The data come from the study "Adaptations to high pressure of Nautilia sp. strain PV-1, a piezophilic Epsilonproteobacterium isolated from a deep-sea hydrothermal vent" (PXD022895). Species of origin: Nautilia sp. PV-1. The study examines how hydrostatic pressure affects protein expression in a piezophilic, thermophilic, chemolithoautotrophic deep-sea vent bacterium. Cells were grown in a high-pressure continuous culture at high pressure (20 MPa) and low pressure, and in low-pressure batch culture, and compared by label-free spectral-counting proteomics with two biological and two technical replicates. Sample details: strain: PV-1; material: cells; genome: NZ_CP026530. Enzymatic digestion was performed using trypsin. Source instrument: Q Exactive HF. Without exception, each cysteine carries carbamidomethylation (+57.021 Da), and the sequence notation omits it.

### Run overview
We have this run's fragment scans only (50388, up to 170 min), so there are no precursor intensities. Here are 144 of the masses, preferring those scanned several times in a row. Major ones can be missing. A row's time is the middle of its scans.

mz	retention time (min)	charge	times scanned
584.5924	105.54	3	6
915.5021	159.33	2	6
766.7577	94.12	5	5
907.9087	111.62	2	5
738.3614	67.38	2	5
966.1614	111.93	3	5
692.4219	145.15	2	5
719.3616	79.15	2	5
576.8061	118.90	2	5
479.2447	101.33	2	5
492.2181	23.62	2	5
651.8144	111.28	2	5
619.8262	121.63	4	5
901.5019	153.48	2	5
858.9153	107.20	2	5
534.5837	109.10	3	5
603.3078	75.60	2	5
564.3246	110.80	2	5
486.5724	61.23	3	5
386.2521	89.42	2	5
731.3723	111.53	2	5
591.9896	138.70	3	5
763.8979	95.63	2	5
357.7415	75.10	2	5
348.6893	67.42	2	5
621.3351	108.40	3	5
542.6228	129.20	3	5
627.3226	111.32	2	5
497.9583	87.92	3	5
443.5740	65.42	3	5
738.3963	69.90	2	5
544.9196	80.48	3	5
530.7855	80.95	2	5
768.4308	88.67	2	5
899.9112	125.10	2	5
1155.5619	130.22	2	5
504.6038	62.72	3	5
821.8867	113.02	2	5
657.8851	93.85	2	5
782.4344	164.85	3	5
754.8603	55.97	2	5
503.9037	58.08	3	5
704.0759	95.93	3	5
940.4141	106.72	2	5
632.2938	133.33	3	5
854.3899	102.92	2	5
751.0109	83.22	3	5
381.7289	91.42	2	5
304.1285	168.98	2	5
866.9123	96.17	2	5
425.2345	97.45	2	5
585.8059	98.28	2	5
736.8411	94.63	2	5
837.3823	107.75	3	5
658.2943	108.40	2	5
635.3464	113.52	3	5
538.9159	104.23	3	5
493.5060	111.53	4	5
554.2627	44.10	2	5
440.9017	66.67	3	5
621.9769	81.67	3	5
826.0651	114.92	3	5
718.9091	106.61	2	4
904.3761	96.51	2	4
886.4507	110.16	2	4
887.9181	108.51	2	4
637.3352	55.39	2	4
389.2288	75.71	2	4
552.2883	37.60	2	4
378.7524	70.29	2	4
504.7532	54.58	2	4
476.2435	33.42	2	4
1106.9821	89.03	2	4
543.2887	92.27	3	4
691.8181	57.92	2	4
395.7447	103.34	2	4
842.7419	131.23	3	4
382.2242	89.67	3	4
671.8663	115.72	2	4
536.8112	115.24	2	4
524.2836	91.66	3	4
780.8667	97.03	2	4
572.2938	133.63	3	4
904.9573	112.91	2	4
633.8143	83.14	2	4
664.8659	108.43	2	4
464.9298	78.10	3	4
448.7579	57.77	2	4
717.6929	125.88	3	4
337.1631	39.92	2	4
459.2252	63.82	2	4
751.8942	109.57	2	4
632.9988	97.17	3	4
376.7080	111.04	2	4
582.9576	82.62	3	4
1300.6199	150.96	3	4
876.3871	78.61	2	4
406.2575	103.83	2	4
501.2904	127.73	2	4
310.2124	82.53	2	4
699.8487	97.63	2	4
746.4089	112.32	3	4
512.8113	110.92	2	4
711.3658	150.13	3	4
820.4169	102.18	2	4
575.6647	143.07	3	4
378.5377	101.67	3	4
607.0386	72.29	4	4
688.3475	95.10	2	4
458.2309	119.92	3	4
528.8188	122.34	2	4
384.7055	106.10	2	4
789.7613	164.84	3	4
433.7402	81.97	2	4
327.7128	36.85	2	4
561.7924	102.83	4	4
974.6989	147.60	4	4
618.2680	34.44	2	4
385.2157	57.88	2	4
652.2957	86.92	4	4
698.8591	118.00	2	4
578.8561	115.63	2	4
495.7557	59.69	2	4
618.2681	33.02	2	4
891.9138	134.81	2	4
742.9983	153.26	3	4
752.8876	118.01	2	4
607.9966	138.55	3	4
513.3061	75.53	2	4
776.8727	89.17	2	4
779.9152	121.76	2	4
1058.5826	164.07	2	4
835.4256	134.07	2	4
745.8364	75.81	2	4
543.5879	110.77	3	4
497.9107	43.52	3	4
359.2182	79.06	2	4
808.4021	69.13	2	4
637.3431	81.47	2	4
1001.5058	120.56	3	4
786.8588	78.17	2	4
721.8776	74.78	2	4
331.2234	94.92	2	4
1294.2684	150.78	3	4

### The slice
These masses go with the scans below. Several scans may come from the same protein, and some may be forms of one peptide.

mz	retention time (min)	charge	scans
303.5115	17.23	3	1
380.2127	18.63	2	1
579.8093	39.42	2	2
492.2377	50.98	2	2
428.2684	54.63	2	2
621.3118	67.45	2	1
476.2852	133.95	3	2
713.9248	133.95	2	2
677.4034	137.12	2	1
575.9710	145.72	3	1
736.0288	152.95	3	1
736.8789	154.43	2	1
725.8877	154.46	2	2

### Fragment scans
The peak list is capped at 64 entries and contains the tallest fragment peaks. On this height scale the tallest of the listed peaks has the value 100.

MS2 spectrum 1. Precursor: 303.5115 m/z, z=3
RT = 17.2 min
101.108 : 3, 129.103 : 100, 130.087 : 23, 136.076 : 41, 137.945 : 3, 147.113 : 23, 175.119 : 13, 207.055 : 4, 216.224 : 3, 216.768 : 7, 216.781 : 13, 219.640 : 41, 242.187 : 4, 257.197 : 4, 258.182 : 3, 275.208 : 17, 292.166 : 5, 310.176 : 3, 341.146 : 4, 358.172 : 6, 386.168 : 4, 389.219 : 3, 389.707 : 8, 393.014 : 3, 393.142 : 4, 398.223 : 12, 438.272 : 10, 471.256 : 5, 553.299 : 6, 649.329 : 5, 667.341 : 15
Sequences that fit:
1. LKNDYKK [0.99]
Peak identities: 101.108 [immonium K], 129.103 [y1-18], 130.087 [y1-17], 136.076 [immonium Y], 147.113 [y1], 219.640 [y3^2], 242.187 [b2], 257.197 [y2-18], 258.182 [y2-17], 275.208 [y2], 292.166 [int. YK], 358.172 [int. KND], 389.219 [y6-18^2], 389.707 [y6-17^2], 393.142 [int. NDY], 398.223 [y6^2], 438.272 [y3], 471.256 [b4], 553.299 [y4], 649.329 [y5-18], 667.341 [y5]

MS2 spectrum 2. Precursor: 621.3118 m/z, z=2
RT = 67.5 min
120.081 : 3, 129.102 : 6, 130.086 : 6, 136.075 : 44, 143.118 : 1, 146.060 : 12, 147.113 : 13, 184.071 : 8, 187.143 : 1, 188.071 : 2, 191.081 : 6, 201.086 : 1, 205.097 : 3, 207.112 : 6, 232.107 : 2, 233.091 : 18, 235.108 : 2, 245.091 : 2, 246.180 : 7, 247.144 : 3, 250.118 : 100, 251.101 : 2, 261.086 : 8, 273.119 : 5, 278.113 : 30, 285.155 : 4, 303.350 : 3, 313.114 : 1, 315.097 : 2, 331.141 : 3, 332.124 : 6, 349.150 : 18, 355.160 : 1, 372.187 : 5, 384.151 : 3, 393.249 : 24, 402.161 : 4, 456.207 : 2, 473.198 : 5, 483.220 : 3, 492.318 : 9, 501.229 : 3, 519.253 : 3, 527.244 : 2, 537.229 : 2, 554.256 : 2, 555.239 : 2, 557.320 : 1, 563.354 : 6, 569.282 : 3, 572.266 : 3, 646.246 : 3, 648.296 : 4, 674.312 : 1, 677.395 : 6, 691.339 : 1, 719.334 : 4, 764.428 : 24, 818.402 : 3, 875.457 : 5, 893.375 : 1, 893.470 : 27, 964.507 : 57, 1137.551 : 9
Sequences that fit:
1. NYAESNAVFVK [0.99]
Peak identities: 120.081 [immonium F], 129.102 [y1-18], 130.086 [y1-17], 136.075 [immonium Y], 147.113 [y1], 201.086 [int. AE], 207.112 [int. YA-28], 235.108 [int. YA], 246.180 [y2], 247.144 [int. VF], 250.118 [a2], 261.086 [b2-17], 273.119 [int. SNA], 278.113 [b2], 285.155 [int. NAV], 331.141 [b3-18], 332.124 [b3-17], 349.150 [b3], 372.187 [int. SNAV], 393.249 [y3], 402.161 [int. AESN], 492.318 [y4], 563.354 [y5], 677.395 [y6], 764.428 [y7], 875.457 [y8-18], 893.470 [y8], 964.507 [y9]

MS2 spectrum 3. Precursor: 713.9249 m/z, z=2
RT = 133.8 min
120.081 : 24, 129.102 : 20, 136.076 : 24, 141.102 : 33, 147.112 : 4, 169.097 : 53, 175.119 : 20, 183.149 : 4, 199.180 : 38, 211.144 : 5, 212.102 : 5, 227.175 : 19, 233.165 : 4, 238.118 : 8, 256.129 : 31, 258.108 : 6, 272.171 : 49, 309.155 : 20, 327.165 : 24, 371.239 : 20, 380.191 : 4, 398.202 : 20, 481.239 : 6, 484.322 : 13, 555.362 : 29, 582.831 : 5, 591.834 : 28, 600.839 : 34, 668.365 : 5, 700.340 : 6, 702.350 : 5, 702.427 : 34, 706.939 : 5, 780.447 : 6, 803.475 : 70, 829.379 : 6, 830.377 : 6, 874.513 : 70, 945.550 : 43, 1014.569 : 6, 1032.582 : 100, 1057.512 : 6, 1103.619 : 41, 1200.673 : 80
Sequences that fit:
1. ILPASAATFALVPR [0.99]
Peak identities: 120.081 [immonium F], 141.102 [int. PA-28], 169.097 [int. PA], 175.119 [y1], 183.149 [int. LP-28], 199.180 [a2], 211.144 [int. LP], 227.175 [b2], 238.118 [int. PAS-18], 256.129 [int. PAS], 272.171 [y2], 327.165 [int. PASA], 371.239 [y3], 398.202 [int. PASAA], 484.322 [y4], 555.362 [y5], 591.834 [y12-18^2], 600.839 [y12^2], 702.427 [y6], 803.475 [y7], 874.513 [y8], 945.550 [y9], 1014.569 [y10-18], 1032.582 [y10], 1103.619 [y11], 1200.673 [y12]

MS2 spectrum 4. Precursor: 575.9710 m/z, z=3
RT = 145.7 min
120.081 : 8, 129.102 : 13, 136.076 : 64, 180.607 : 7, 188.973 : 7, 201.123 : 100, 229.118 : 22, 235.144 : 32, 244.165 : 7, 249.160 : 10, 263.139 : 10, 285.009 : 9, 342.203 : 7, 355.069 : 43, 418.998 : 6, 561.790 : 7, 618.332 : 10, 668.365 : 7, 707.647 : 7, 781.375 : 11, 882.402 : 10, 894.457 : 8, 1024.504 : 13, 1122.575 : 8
Sequences that fit:
1. DLYVLDLLEETKM[+15.9949]K [0.90]
Peak identities: 129.102 [y1-18], 136.076 [immonium Y], 201.123 [a2], 229.118 [b2], 235.144 [int. YV-28], 263.139 [int. YV], 342.203 [int. LDL], 561.790 [y9^2], 618.332 [y10^2], 781.375 [y6], 894.457 [y7], 1122.575 [y9]

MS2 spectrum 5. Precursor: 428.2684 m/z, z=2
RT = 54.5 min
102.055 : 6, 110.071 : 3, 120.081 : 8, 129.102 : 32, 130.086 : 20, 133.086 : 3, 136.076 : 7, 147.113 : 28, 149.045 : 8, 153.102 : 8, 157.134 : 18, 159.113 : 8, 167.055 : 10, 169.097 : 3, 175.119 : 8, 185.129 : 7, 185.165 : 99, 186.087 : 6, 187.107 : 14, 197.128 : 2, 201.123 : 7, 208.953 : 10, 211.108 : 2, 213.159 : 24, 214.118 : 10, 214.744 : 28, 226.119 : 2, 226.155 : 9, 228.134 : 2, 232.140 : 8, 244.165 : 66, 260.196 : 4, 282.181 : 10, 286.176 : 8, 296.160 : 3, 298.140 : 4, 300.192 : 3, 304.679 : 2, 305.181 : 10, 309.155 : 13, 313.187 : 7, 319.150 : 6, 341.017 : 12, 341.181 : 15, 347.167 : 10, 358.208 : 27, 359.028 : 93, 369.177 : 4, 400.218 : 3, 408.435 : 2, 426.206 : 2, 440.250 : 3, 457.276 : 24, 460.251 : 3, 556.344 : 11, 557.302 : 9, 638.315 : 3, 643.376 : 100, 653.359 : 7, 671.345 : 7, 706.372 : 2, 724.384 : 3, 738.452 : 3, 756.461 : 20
Sequences that fit:
1. VLSVVNPK [0.99]
Peak identities: 129.102 [y1-18], 130.086 [y1-17], 147.113 [y1], 159.113 [int. SV-28], 169.097 [int. SV-18], 185.165 [a2], 187.107 [int. SV], 201.123 [int. LS], 213.159 [b2], 214.118 [int. VN], 226.155 [y2-18], 244.165 [y2], 282.181 [b3-18], 286.176 [int. SVV], 300.192 [b3], 313.187 [y6-18^2], 341.181 [y3-17], 358.208 [y3], 400.218 [int. SVVN], 440.250 [y4-17], 457.276 [y4], 556.344 [y5], 643.376 [y6], 738.452 [y7-18], 756.461 [y7]

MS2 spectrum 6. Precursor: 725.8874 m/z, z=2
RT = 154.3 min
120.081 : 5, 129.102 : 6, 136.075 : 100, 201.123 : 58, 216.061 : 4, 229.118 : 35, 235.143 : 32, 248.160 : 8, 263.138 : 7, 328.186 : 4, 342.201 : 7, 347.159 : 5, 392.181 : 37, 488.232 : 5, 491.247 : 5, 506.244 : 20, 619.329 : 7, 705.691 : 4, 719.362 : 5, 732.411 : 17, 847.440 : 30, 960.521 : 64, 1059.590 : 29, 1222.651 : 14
Against scan 4, the neutral mass is about 275.13 Da lighter. Recurring here: that scan's b2. Shifted by that mass: scan 4's y6 to 506.244 (y4 here), y7 to 619.329 (y5 here), y9 to 847.440 (y7 here).
Sequences that fit:
1. DLYVLDLLEETK [0.99]
Peak identities: 129.102 [y1-18], 136.075 [immonium Y], 201.123 [a2], 229.118 [b2], 235.143 [int. YV-28], 248.160 [y2], 263.138 [int. YV], 328.186 [int. VLD], 342.201 [int. LDL], 392.181 [b3], 488.232 [y4-18], 491.247 [b4], 506.244 [y4], 619.329 [y5], 719.362 [b6], 732.411 [y6], 847.440 [y7], 960.521 [y8], 1059.590 [y9], 1222.651 [y10]

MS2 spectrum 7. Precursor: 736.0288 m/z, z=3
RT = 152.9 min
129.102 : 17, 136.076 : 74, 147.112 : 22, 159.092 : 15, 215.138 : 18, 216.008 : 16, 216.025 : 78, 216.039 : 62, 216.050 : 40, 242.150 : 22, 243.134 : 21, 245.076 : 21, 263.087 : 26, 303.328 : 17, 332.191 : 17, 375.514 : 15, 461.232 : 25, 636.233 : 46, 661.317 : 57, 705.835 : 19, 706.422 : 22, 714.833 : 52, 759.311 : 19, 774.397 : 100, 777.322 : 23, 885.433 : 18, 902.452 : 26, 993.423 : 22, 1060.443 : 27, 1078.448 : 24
Sequences that fit:
1. M[+15.9949]HEYSIVDSLLQLAEENAK [0.90]
Peak identities: 129.102 [y1-18], 136.076 [immonium Y], 147.112 [y1], 242.150 [int. LQ], 332.191 [y3], 461.232 [y4], 661.317 [y6], 759.311 [b6-18], 774.397 [y7], 777.322 [b6], 885.433 [y8-17], 902.452 [y8], 1060.443 [b9-18], 1078.448 [b9]

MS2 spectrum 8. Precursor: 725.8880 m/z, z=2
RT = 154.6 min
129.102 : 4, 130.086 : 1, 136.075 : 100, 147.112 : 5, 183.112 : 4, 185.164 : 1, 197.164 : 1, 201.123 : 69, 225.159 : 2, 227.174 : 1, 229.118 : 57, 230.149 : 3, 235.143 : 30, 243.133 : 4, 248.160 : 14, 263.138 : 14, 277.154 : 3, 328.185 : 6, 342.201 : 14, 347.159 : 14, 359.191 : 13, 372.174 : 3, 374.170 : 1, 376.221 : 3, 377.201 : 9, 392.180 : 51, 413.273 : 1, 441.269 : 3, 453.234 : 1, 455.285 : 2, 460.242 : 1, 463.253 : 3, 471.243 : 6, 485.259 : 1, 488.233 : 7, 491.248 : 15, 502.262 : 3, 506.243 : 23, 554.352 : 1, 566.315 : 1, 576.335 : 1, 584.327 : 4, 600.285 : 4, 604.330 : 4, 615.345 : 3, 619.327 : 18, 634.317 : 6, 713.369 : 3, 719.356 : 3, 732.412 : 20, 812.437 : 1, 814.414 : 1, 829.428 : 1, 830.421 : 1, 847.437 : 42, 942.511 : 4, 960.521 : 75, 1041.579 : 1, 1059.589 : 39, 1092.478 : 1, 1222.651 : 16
Same precursor as scan 6 and at about the same time. Shared peaks include that scan's y2, y4, y5, y6, y7, y8, y9 and y10.
Sequences that fit:
1. DLYVLDLLEETK [0.99]
Peak identities: 129.102 [y1-18], 130.086 [y1-17], 136.075 [immonium Y], 147.112 [y1], 201.123 [a2], 227.174 [int. LL], 229.118 [b2], 230.149 [y2-18], 235.143 [int. YV-28], 243.133 [int. LE], 248.160 [y2], 263.138 [int. YV], 277.154 [int. LY], 328.185 [int. VLD], 342.201 [int. LDL], 359.191 [y3-18], 372.174 [int. LEE], 374.170 [b3-18], 376.221 [int. LYV], 377.201 [y3], 392.180 [b3], 441.269 [int. VLDL], 455.285 [int. LDLL], 463.253 [a4], 471.243 [int. DLLE], 485.259 [int. LLEE], 488.233 [y4-18], 491.248 [b4], 506.243 [y4], 576.335 [a5], 604.330 [b5], 619.327 [y5], 719.356 [b6], 732.412 [y6], 829.428 [y7-18], 847.437 [y7], 942.511 [y8-18], 960.521 [y8], 1041.579 [y9-18], 1059.589 [y9], 1222.651 [y10]

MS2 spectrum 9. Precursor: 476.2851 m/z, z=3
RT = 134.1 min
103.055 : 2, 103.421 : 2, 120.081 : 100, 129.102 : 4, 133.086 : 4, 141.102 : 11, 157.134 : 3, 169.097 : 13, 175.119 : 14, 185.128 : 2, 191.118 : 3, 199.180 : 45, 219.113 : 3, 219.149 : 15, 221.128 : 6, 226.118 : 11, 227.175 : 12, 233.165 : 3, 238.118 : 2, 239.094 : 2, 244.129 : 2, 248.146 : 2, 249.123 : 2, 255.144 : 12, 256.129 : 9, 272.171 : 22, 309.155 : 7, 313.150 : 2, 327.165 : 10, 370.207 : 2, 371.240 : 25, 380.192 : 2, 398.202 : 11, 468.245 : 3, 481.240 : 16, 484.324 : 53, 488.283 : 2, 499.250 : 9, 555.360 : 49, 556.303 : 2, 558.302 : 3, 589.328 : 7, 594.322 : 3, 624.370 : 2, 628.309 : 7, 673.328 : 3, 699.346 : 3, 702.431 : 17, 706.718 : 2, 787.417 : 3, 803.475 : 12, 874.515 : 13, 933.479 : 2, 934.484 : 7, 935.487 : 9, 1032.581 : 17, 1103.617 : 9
Same neutral mass as scan 3, at another charge and at about the same time. Shared peaks include that scan's y3, y4, y5, y6, y7, y8, y10 and y11.
Sequences that fit:
1. ILPASAATFALVPR [0.99]
Peak identities: 120.081 [immonium F], 141.102 [int. PA-28], 157.134 [int. AL-28], 169.097 [int. PA], 175.119 [y1], 185.128 [int. AL], 191.118 [int. FA-28], 199.180 [a2], 219.113 [int. FA], 221.128 [int. TF-28], 226.118 [int. AAT-18], 227.175 [b2], 238.118 [int. PAS-18], 244.129 [int. AAT], 249.123 [int. TF], 255.144 [y2-17], 256.129 [int. PAS], 272.171 [y2], 327.165 [int. PASA], 371.240 [y3], 398.202 [int. PASAA], 484.324 [y4], 499.250 [int. PASAAT], 555.360 [y5], 624.370 [b7], 702.431 [y6], 803.475 [y7], 874.515 [y8], 1032.581 [y10], 1103.617 [y11]

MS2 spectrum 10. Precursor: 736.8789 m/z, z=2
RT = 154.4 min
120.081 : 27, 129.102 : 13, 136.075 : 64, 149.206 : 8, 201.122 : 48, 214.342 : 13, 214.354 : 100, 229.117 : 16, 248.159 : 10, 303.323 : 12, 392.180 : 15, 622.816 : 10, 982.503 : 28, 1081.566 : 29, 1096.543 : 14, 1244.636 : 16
Sequences that fit:
1. DLYVLDLLEETK, carrying a sodium ion in place of a proton (+21.982 Da) at an undetermined site [0.40]
2. something else [0.60]
Peak identities: 129.102 [y1-18], 136.075 [immonium Y], 201.122 [a2], 229.117 [b2], 248.159 [y2], 392.180 [b3], 622.816 [y10^2], 982.503 [y8], 1081.566 [y9], 1096.543 [b9], 1244.636 [y10]

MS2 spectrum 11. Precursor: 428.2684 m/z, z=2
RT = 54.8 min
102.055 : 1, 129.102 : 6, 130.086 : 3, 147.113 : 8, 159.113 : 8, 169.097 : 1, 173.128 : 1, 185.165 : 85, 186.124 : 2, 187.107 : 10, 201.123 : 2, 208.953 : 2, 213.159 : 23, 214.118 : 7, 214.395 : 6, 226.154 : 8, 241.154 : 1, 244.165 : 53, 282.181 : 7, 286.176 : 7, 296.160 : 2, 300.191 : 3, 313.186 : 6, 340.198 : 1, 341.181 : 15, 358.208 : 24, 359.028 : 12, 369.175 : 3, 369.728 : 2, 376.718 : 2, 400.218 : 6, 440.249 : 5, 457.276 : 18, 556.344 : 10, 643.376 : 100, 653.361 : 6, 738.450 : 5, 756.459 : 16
The same precursor as scan 5 and at about the same time. The peaks in common include scan 5's b3, y1, y2, y3, y4, y5, y6 and y7.
Sequences that fit:
1. VLSVVNPK [0.99]
Peak identities: 129.102 [y1-18], 130.086 [y1-17], 147.113 [y1], 159.113 [int. SV-28], 169.097 [int. SV-18], 173.128 [int. LS-28], 185.165 [a2], 186.124 [int. VN-28], 187.107 [int. SV], 201.123 [int. LS], 213.159 [b2], 214.118 [int. VN], 226.154 [y2-18], 244.165 [y2], 282.181 [b3-18], 286.176 [int. SVV], 300.191 [b3], 313.186 [y6-18^2], 340.198 [y3-18], 341.181 [y3-17], 358.208 [y3], 369.728 [y7-18^2], 400.218 [int. SVVN], 440.249 [y4-17], 457.276 [y4], 556.344 [y5], 643.376 [y6], 738.450 [y7-18], 756.459 [y7]

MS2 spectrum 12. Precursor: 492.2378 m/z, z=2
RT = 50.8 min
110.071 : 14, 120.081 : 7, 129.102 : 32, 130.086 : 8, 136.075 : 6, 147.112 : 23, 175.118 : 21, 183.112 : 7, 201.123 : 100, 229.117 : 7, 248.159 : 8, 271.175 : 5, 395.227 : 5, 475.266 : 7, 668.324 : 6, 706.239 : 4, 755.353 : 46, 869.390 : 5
Sequences that fit:
1. DISSGEFTK [0.99]
Peak identities: 120.081 [immonium F], 129.102 [y1-18], 130.086 [y1-17], 147.112 [y1], 201.123 [a2], 229.117 [b2], 248.159 [y2], 395.227 [y3], 668.324 [y6], 755.353 [y7]

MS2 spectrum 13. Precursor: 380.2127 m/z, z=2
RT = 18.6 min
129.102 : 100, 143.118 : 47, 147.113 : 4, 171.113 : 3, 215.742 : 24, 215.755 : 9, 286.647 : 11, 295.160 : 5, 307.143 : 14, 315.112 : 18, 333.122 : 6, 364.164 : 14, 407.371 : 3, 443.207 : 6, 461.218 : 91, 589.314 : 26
Sequences that fit:
1. GIKPGCK [0.99]
Peak identities: 129.102 [y1-18], 143.118 [a2], 147.113 [y1], 171.113 [b2], 286.647 [y5-17^2], 295.160 [y5^2], 307.143 [y2], 315.112 [int. PGC], 364.164 [y3], 443.207 [y4-18], 461.218 [y4], 589.314 [y5]

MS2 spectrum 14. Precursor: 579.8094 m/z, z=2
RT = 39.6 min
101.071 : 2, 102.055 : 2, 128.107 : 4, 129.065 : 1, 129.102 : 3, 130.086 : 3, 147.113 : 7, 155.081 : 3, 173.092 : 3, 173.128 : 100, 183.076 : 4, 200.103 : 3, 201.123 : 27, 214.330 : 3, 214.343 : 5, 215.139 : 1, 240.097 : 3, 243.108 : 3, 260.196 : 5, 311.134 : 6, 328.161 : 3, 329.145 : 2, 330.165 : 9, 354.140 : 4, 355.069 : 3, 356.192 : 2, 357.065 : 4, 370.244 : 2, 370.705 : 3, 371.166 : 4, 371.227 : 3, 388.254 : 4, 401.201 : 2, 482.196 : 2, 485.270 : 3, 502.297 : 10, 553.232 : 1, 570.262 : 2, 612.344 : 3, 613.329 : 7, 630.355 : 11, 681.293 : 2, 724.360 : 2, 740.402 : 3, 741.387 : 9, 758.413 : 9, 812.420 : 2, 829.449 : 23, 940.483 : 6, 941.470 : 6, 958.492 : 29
Sequences that fit:
1. SIEAQQNQLK [0.99]
Peak identities: 101.071 [immonium Q], 102.055 [immonium E], 129.102 [y1-18], 130.086 [y1-17], 147.113 [y1], 173.128 [a2], 200.103 [int. AQ], 201.123 [b2], 243.108 [int. QN], 260.196 [y2], 311.134 [int. EAQ-18], 328.161 [int. AQQ], 329.145 [int. EAQ], 330.165 [b3], 356.192 [int. NQL], 370.244 [y3-18], 371.166 [int. QQN], 371.227 [y3-17], 388.254 [y3], 401.201 [b4], 485.270 [y4-17], 502.297 [y4], 613.329 [y5-17], 630.355 [y5], 741.387 [y6-17], 758.413 [y6], 812.420 [y7-17], 829.449 [y7], 940.483 [y8-18], 941.470 [y8-17], 958.492 [y8]

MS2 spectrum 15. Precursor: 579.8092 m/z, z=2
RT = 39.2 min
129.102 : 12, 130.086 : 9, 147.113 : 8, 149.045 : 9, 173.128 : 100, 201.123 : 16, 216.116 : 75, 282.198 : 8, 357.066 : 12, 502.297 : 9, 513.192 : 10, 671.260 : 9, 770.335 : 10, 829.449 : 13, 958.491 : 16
Same precursor as scan 14 and at about the same time. Shared peaks include scan 14's b2, y1, y4, y7 and y8.
Sequences that fit:
1. SIEAQQNQLK [0.90]
Peak identities: 129.102 [y1-18], 130.086 [y1-17], 147.113 [y1], 173.128 [a2], 201.123 [b2], 502.297 [y4], 829.449 [y7], 958.491 [y8]

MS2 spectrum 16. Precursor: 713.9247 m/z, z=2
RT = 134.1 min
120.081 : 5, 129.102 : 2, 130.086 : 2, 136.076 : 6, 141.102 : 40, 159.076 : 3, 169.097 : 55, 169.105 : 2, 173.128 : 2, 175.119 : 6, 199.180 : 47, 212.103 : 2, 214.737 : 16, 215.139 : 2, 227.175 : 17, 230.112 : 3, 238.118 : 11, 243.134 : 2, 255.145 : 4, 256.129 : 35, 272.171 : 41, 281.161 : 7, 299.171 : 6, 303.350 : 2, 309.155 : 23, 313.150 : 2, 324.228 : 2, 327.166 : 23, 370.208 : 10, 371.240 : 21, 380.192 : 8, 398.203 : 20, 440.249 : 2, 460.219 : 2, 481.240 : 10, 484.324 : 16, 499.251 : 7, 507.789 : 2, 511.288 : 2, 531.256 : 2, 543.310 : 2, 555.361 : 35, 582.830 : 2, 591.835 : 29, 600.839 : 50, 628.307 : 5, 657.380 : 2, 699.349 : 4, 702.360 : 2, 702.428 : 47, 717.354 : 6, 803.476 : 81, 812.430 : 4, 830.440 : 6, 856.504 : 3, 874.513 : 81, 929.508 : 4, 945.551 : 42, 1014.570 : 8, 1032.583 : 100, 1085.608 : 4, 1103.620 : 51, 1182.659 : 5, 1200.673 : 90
Same precursor as scan 3 and at about the same time. The peaks in common include scan 3's y6, y7, y8, y9, y10, y11, y12 and y12^2.
Sequences that fit:
1. ILPASAATFALVPR [0.99]
Peak identities: 120.081 [immonium F], 141.102 [int. PA-28], 159.076 [int. AS], 169.097 [int. PA], 175.119 [y1], 199.180 [a2], 212.103 [int. ASA-18], 227.175 [b2], 230.112 [int. ASA], 238.118 [int. PAS-18], 255.145 [y2-17], 256.129 [int. PAS], 272.171 [y2], 324.228 [b3], 327.166 [int. PASA], 371.240 [y3], 398.203 [int. PASAA], 484.324 [y4], 499.251 [int. PASAAT], 507.789 [y10-18^2], 543.310 [y11-18^2], 555.361 [y5], 591.835 [y12-18^2], 600.839 [y12^2], 657.380 [y13^2], 702.428 [y6], 803.476 [y7], 856.504 [y8-18], 874.513 [y8], 945.551 [y9], 1014.570 [y10-18], 1032.583 [y10], 1085.608 [y11-18], 1103.620 [y11], 1182.659 [y12-18], 1200.673 [y12]

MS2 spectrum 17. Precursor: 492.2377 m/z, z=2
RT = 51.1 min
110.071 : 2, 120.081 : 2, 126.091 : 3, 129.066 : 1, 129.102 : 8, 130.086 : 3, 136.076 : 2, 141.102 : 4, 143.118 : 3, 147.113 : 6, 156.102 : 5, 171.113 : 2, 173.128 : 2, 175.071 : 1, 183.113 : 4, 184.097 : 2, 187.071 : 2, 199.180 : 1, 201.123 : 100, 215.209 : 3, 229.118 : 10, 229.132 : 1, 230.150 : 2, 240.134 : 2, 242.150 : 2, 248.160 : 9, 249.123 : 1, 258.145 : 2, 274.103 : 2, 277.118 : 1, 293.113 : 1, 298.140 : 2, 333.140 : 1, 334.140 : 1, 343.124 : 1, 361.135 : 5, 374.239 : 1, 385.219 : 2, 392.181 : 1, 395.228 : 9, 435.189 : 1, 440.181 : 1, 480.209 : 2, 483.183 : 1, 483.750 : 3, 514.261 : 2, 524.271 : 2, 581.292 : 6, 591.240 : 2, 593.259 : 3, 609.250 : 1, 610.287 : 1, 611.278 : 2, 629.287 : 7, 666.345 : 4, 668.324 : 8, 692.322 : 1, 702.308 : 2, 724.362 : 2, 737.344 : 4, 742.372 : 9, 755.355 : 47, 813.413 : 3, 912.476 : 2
Same precursor as scan 12 and at about the same time. The peaks in common include scan 12's b2, y1, y2, y3, y6 and y7.
Sequences that fit:
1. DISSGEFTK [0.99]
Peak identities: 120.081 [immonium F], 129.102 [y1-18], 130.086 [y1-17], 147.113 [y1], 175.071 [int. SS], 187.071 [int. GE], 201.123 [a2], 229.118 [b2], 230.150 [y2-18], 248.160 [y2], 249.123 [int. FT], 274.103 [int. SGE], 277.118 [int. EF], 298.140 [b3-18], 334.140 [int. GEF], 361.135 [int. SSGE], 395.228 [y3], 435.189 [int. GEFT], 524.271 [y4], 581.292 [y5], 668.324 [y6], 737.344 [y7-18], 755.355 [y7]

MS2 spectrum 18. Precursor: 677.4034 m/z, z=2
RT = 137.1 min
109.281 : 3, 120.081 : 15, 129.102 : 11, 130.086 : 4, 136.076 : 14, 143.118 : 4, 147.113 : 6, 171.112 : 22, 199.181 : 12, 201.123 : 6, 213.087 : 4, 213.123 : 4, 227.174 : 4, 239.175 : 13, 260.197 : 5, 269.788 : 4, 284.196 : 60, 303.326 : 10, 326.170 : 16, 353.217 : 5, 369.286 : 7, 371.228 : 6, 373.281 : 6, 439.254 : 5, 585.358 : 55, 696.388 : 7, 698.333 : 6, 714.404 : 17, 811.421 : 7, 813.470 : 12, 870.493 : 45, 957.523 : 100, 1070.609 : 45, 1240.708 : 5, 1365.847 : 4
Sequences that fit:
1. IGILSGVEPDLLK [0.99]
Peak identities: 129.102 [y1-18], 130.086 [y1-17], 143.118 [a2], 147.113 [y1], 171.112 [b2], 199.181 [int. IL-28], 201.123 [int. LS], 213.087 [int. PD], 227.174 [int. IL], 260.197 [y2], 284.196 [b3], 326.170 [int. VEP], 371.228 [int. GILS], 373.281 [y3], 439.254 [int. PDLL], 585.358 [y5], 696.388 [y6-18], 714.404 [y6], 813.470 [y7], 870.493 [y8], 957.523 [y9], 1070.609 [y10], 1240.708 [y12]

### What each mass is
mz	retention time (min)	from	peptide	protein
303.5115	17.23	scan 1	LKNDYKK	Uncharacterized protein (B9L6P3)
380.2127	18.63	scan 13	GIKPGCK	Uncharacterized protein (B9L6P3)
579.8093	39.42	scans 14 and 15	SIEAQQNQLK	Uncharacterized protein (B9L6P3)
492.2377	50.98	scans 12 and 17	DISSGEFTK	Uncharacterized protein (B9L6P3)
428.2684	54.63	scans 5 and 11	VLSVVNPK	Uncharacterized protein (B9L6P3)
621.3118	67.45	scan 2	NYAESNAVFVK	Uncharacterized protein (B9L6P3)
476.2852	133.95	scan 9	ILPASAATFALVPR	Uncharacterized protein (B9L6P3)
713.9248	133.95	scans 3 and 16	ILPASAATFALVPR	Uncharacterized protein (B9L6P3)
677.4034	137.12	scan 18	IGILSGVEPDLLK	hypA
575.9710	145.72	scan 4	DLYVLDLLEETKM[+15.9949]K	Uncharacterized protein (B9L6P3)
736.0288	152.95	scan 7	M[+15.9949]HEYSIVDSLLQLAEENAK	hypA
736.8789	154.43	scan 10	DLYVLDLLEETK with a sodium ion in place of a proton (+21.982 Da); the site is not settled (only a guess)	Uncharacterized protein (B9L6P3), if the peptide is right
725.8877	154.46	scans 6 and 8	DLYVLDLLEETK	Uncharacterized protein (B9L6P3)

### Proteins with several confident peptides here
- Scans 1, 2, 3, 4, 5, 6, 8, 9, 11, 12, 13, 14, 15, 16 and 17: 9 peptides of Uncharacterized protein (NAMH_1651, B9L6P3, Nautilia profundicola). These scans cover residues 30-40, 147-153, 219-228, 271-299 and 318-340 of its 374 residues. Scan 10 may belong here too.
- Scans 7 and 18: 2 peptides of Hydrogenase maturation factor HypA (hypA, B9L8M8, Nautilia profundicola). These scans cover residues 1-19 and 33-45 of its 119 residues.